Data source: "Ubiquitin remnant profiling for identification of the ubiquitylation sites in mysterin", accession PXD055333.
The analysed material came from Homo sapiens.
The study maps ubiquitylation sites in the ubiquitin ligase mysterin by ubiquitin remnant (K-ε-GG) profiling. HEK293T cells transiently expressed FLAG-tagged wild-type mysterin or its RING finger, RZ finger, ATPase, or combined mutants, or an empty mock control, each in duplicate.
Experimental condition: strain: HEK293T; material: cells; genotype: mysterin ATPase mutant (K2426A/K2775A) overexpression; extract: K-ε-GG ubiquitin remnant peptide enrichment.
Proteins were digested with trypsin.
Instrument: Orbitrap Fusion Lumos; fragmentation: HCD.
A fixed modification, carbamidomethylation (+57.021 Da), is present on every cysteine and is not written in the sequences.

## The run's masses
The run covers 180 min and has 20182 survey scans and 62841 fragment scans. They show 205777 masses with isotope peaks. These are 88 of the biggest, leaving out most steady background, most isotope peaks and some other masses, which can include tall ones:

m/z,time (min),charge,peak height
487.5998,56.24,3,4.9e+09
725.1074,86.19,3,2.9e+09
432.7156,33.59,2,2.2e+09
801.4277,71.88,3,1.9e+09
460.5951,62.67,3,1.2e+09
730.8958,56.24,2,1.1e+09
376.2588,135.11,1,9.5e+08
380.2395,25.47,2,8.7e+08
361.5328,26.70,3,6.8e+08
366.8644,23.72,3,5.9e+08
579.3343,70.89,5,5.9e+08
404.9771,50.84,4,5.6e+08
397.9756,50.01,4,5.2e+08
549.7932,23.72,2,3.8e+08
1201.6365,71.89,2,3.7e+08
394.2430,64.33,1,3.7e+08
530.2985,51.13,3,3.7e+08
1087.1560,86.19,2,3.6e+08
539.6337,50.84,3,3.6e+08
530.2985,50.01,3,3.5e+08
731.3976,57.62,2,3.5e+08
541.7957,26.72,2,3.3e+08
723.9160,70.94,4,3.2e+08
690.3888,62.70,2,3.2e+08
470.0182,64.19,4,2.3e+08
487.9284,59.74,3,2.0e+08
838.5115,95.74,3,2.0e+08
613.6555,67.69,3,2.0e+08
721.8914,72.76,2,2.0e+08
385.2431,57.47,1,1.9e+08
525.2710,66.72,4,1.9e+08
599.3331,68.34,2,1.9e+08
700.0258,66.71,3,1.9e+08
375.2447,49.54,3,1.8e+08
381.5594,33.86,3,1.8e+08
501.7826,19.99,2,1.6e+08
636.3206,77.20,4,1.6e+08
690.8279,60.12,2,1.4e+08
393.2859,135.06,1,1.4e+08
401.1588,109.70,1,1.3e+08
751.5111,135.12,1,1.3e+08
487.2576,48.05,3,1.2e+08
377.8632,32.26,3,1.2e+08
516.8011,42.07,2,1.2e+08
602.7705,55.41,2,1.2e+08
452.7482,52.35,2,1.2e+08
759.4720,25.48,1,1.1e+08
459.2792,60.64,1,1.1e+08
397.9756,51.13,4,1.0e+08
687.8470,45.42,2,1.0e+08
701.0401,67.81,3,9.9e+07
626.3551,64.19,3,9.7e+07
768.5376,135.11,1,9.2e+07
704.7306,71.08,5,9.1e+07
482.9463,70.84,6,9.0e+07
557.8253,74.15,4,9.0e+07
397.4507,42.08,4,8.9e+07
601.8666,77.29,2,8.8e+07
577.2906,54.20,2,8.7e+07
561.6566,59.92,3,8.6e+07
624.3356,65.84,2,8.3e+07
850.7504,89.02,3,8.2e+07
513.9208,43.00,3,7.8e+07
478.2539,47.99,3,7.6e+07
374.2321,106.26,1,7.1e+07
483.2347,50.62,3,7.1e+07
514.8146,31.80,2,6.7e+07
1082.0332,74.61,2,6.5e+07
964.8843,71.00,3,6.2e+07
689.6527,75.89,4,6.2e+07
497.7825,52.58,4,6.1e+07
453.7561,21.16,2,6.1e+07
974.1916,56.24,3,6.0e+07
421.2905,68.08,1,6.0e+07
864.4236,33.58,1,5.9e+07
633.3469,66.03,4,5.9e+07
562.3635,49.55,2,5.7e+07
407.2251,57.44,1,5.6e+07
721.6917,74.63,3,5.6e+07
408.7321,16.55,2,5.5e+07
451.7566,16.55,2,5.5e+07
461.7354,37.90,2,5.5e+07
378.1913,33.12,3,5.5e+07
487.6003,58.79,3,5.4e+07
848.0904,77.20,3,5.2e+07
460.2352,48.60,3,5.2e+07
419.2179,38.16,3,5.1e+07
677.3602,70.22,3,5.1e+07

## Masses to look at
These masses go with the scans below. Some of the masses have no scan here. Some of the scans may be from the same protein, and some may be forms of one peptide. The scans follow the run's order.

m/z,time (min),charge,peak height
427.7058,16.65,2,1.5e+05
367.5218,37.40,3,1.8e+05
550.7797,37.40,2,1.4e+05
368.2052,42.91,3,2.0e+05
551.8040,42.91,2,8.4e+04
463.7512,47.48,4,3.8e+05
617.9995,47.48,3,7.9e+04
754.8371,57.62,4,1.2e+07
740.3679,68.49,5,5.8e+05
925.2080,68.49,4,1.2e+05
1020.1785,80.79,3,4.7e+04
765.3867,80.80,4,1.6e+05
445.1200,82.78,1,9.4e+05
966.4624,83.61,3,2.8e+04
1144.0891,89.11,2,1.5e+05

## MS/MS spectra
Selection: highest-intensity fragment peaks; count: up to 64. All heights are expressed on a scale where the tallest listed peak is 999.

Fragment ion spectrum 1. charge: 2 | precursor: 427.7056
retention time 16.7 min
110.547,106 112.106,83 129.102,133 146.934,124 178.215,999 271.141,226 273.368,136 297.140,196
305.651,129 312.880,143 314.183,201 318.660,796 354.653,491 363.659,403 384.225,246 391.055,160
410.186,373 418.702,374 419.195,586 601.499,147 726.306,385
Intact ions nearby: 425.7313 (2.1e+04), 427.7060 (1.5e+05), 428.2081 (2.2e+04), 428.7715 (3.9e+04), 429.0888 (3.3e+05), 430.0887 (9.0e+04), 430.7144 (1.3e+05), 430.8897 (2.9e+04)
Explained peaks: nothing assigned
Possible peptides: no confident match

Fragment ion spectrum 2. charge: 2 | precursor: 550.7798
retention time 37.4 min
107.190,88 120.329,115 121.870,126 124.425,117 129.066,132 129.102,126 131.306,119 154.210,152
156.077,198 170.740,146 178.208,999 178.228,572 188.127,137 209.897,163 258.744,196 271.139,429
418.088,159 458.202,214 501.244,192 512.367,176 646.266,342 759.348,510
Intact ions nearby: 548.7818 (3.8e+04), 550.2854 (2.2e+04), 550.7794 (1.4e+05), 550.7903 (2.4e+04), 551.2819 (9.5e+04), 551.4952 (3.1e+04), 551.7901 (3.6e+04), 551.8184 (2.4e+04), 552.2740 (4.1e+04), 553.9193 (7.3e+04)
Explained peaks:
- 156.077: y1 +H
- 458.202: y4 +TNS
- 646.266: y6 +GM
- 759.348: y7 +L
- 501.244: y8^2+ +K(gg)
Possible peptides:
* VK(gg)LGMTNSH, 0.99
From: Proheparin-binding EGF-like growth factor (HBEGF, Q99075)

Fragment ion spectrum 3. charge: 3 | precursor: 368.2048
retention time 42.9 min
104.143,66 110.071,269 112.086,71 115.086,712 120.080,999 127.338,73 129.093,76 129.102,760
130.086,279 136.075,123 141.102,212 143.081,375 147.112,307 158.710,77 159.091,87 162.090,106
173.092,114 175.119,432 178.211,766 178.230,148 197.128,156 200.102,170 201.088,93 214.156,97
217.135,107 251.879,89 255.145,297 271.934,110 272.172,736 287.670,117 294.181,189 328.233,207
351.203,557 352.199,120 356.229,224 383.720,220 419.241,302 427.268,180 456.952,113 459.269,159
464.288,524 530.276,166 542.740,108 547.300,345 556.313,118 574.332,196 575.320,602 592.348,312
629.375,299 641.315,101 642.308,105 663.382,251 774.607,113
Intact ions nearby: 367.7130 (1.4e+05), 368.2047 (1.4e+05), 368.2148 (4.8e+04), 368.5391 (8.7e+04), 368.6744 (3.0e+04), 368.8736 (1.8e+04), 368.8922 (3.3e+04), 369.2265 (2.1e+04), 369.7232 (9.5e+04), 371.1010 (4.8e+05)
Explained peaks:
- 175.119: y1 +R
- 272.172: y2 +P
- 419.241: y3 +F
- 547.300: y4 +Q
- 356.229: b2 +K(gg)L
- 427.268: b3 +A
- 556.313: b4 +E
- 255.145: y2-17
- 530.276: y4-17
- 328.233: a2
- 112.086: Imm-R-17
- 120.080: Imm-F
Possible peptides:
* K(gg)LAEQFPR, 0.99
From: Transcription factor BTF3 homolog 4 (BTF3L4, Q96K17)

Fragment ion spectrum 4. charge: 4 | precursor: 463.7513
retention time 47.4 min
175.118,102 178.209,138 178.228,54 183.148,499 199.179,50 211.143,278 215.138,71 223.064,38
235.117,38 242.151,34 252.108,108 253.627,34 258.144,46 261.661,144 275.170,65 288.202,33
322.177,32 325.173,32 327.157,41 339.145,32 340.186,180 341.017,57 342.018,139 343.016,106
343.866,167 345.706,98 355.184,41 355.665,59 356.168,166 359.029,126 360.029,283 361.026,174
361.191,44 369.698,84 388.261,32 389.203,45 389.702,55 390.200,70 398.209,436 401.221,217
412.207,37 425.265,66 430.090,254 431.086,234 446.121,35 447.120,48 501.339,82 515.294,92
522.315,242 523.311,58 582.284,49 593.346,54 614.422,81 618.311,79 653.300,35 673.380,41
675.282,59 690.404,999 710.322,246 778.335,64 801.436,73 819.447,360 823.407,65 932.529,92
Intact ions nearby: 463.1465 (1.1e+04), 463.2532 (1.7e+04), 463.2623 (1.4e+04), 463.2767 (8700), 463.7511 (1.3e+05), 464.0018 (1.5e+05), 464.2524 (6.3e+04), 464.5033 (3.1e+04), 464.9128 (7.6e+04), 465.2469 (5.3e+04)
Explained peaks:
- 175.118: y1 +R
- 288.202: y2 +L
- 425.265: y3 +H
- 522.315: y4 +P
- 261.661: y4^2+
- 593.346: y5 +A
- 690.404: y6 +P
- 345.706: y6^2+
- 819.447: y7 +E
- 932.529: y8 +I
- 515.294: y9^2+ +P
- 343.866: y9^3+
- 252.108: b2 +HN
- 339.145: b3 +S
- 710.322: b5 +K(gg)E
- 355.665: b5^2+
- 823.407: b6 +I
- 412.207: b6^2+
- 673.380: y6-17
- 801.436: y7-18
- 401.221: y7-18^2+
- 183.148: int. IP-28
- 211.143: int. IP
- 235.117: int. PH
- 322.177: int. EIP-18
- 340.186: int. EIP
Possible peptides:
* HNSK(gg)EIPIEPAPHLR, 0.99
From: E3 ubiquitin-protein ligase Midline-1 (MID1, O15344)

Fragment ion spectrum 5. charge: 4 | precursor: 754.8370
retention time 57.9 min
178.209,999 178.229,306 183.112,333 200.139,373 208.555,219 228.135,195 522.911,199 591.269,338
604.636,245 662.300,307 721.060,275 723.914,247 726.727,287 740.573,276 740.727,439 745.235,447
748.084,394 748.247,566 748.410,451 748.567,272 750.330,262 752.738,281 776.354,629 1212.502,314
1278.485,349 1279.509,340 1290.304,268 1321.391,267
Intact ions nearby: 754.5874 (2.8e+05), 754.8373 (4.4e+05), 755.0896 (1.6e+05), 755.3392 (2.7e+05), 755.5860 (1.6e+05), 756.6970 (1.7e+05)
Explained peaks: nothing assigned
Possible peptides: no reliable match

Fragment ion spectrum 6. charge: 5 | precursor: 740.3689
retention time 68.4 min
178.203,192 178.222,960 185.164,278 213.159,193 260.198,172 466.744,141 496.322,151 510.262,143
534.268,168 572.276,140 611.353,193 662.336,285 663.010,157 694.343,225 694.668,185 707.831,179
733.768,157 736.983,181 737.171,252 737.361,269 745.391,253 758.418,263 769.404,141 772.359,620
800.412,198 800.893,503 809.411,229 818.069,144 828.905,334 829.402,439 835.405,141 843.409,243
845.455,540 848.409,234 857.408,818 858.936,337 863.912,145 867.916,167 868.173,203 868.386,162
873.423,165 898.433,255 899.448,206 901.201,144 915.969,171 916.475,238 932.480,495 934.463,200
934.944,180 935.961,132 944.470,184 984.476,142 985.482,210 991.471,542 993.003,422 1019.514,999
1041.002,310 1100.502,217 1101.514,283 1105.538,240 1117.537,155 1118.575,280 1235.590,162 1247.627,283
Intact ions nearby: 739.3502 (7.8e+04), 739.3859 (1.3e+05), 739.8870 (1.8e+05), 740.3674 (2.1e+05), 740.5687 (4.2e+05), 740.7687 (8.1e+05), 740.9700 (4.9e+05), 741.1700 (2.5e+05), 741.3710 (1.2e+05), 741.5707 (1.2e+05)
Explained peaks:
- 260.198: y2 +IK
- 496.322: y4 +HV
- 611.353: y5 +D
- 758.418: y6 +F
- 845.455: y7 +S
- 932.480: y8 +S
- 466.744: y8^2+
- 1019.514: y9 +S
- 510.262: y9^2+
- 1118.575: y10 +V
- 1247.627: y11 +E
- 745.391: y12^2+ +K(gg)
- 809.411: y13^2+ +Q
- 858.936: y14^2+ +V
- 915.969: y15^2+ +N
- 944.470: y16^2+ +G
- 993.003: y17^2+ +P
- 662.336: y17^3+
- 1235.590: y22^2+
- 213.159: b2 +VL
- 769.404: b6
- 898.433: b7 +E
- 985.482: b8 +S
- 1100.502: b9 +D
- 707.831: b12^2+ +KGE
- 772.359: b13^2+ +E
- 828.905: b14^2+ +L
- 857.408: b15^2+ +G
- 934.463: b17^2+ +PG
- 991.471: b18^2+ +N
- 1041.002: b19^2+ +V
- 694.343: b19^3+
- 800.412: y13-18^2+
- 800.893: y13-17^2+
- 935.961: y16-17^2+
- 984.476: y17-17^2+
- 848.409: b15-18^2+
- 185.164: a2
- 829.402: b14^2+ iso1
- 916.475: y15^2+ iso1
- 1101.514: b9 iso1
Possible peptides:
* VLQHYQESDKGEELGPGNVQK(gg)EVSSSFDHVIK, 0.99
From: Mitochondrial carrier homolog 2 (MTCH2, Q9Y6C9)

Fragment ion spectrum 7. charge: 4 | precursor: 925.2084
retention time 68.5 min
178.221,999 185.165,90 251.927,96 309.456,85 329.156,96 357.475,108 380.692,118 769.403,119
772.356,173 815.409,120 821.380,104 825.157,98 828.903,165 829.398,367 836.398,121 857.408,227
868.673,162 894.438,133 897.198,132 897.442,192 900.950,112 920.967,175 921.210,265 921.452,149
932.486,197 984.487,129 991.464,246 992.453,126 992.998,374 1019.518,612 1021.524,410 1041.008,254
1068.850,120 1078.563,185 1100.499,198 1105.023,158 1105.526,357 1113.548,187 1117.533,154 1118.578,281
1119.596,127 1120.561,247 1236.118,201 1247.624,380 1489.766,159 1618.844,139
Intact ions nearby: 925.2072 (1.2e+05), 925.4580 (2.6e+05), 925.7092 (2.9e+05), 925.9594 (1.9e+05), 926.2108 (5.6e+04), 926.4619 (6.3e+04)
Same neutral mass as scan 6, in a different charge state and at about the same time. Recurring here: scan 6's b15^2+, b18^2+, b19^2+, y8, y9, y10, y11 and y17^2+.
Explained peaks:
- 932.486: y8
- 1019.518: y9 +S
- 1118.578: y10 +V
- 1247.624: y11 +E
- 1489.766: y12 +K(gg)
- 992.998: y17^2+
- 1021.524: y18^2+ +G
- 769.403: b6
- 1100.499: b9 +ESD
- 772.356: b13^2+
- 828.903: b14^2+ +L
- 857.408: b15^2+ +G
- 991.464: b18^2+ +PGN
- 1041.008: b19^2+ +V
- 1105.023: b20^2+ +Q
- 984.487: y17-17^2+
- 185.165: a2
- 920.967: prec-17^4+
- 921.210: prec-17^4+ iso1
- 1105.526: b20^2+ iso1
Possible peptides:
* VLQHYQESDKGEELGPGNVQK(gg)EVSSSFDHVIK, 0.90
From: Mitochondrial carrier homolog 2 (MTCH2, Q9Y6C9)

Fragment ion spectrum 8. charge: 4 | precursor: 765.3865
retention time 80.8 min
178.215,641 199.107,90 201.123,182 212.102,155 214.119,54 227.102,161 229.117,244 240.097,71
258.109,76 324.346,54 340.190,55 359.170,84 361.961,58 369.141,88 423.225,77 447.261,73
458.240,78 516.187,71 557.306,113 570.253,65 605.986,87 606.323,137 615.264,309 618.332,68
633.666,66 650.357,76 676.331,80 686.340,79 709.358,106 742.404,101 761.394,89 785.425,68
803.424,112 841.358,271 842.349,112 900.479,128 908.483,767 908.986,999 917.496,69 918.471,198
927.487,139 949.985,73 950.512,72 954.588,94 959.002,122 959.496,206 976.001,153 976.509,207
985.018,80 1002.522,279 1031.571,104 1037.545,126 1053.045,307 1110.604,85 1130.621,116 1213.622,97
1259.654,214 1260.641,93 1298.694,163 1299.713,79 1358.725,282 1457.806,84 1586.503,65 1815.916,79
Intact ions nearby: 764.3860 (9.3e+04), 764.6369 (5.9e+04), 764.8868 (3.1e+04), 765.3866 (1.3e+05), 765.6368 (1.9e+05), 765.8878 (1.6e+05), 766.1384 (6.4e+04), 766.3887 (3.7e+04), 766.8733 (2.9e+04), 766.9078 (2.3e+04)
Explained peaks:
- 447.261: y4
- 676.331: y6 +ND
- 918.471: y7 +K(gg)
- 1130.621: y9 +VI
- 1259.654: y10 +E
- 1358.725: y11 +V
- 1457.806: y12 +V
- 908.483: y15^2+ +PNF
- 605.986: y15^3+
- 959.002: y16^2+ +T
- 1002.522: y17^2+ +S
- 1053.045: y18^2+ +T
- 229.117: b2 +VE
- 615.264: b5 +EQE
- 841.358: b7 +PE
- 557.306: y9-17^2+
- 949.985: y16-18^2+
- 950.512: y16-17^2+
- 1213.622: y21-18^2+
- 201.123: a2
- 199.107: int. TP
- 212.102: int. PN
- 227.102: int. EP
- 240.097: int. EQ-18
- 258.109: int. EQ
- 359.170: int. PNF
- 458.240: int. PNFV
- 606.323: y15^3+ iso1
- 908.986: y15^2+ iso1
- 959.496: y16^2+ iso1
Possible peptides:
* VEEQEPELTSTPNFVVEVIK(gg)NDDGKK, 0.70
* VEEQEPELTSTPNFVVEVIKNDDGK(gg)K, 0.25
The doubt is over which residue is modified.
From: Complement component 1 Q subcomponent-binding protein, mitochondrial (C1QBP, Q07021)

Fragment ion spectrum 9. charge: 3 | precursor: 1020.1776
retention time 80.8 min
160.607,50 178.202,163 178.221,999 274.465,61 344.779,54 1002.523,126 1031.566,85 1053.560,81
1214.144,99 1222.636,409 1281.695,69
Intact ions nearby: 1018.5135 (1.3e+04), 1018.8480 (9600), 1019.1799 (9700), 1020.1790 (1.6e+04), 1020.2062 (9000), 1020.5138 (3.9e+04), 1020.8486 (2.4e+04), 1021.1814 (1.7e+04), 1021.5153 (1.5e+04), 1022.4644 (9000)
Explained peaks:
- 1031.566: y8
- 1002.523: y17^2+
- 1222.636: y21^2+
- 1214.144: y21-17^2+
Possible peptides:
* VEEQEPELTSTPNFVVEVIKNDDGK(gg)K, 0.25
* VEEQEPELTSTPNFVVEVIK(gg)NDDGKK, 0.25
* VEEQEPELTSTPNFVVEVIKNDDGKK(gg), 0.05
* other, 0.45
The doubt is over which residue is modified.
From: Complement component 1 Q subcomponent-binding protein, mitochondrial (C1QBP, Q07021), if the peptide is right

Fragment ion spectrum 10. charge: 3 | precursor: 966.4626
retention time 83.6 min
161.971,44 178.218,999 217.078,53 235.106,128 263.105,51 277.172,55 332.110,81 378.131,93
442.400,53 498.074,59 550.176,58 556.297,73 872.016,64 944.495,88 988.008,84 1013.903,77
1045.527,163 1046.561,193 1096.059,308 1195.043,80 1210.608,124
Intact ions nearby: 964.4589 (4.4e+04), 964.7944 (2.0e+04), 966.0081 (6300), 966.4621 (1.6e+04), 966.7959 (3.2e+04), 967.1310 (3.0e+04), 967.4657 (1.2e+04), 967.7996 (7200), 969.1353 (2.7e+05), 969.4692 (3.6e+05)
Explained peaks: nothing assigned
Possible peptides: no peptide assigned

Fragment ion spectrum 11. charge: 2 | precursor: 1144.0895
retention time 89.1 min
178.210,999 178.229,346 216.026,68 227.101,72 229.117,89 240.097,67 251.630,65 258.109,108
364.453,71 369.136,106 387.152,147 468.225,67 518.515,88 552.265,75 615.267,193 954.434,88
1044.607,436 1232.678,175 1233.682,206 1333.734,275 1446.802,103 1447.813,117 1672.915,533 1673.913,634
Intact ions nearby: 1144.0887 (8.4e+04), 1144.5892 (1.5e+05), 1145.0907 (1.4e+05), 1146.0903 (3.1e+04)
Explained peaks:
- 1044.607: y9
- 1232.678: y11 +ST
- 1333.734: y12 +T
- 1446.802: y13 +L
- 1672.915: y15 +PE
- 229.117: b2 +VE
- 615.267: b5 +EQE
- 954.434: b8 +PEL
- 369.136: int. EEQ-18
- 387.152: int. EEQ
- 1233.682: y11 iso1
- 1447.813: y13 iso1
- 1673.913: y15 iso1
Possible peptides:
* VEEQEPELTSTPNFVVEVIK, 0.90
From: Complement component 1 Q subcomponent-binding protein, mitochondrial (C1QBP, Q07021)

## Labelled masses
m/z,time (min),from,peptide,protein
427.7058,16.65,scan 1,no label,-
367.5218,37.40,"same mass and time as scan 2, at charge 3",VK(gg)LGMTNSH,HBEGF
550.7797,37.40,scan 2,VK(gg)LGMTNSH,HBEGF
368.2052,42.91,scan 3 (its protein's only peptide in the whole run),K(gg)LAEQFPR,BTF3L4 (rests on one peptide)
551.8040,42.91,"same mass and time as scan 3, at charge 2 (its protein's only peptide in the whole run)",K(gg)LAEQFPR,BTF3L4 (rests on one peptide)
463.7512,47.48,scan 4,HNSK(gg)EIPIEPAPHLR,MID1
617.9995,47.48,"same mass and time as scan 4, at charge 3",HNSK(gg)EIPIEPAPHLR,MID1
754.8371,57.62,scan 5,no label,-
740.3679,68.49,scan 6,VLQHYQESDKGEELGPGNVQK(gg)EVSSSFDHVIK,MTCH2
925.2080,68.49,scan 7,VLQHYQESDKGEELGPGNVQK(gg)EVSSSFDHVIK,MTCH2
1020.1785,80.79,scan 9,VEEQEPELTSTPNFVVEVIKNDDGK(gg)K (only a guess),"C1QBP, if the peptide is right"
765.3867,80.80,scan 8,VEEQEPELTSTPNFVVEVIK(gg)NDDGKK (site uncertain),C1QBP
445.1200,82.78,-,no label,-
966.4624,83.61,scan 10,no label,-
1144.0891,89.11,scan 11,VEEQEPELTSTPNFVVEVIK,C1QBP

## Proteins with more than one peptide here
- Scans 8 and 11: 2 peptides of Complement component 1 Q subcomponent-binding protein, mitochondrial (C1QBP, Q07021). These scans cover residues 155-180 of its 282 residues. Scan 9 may belong here too.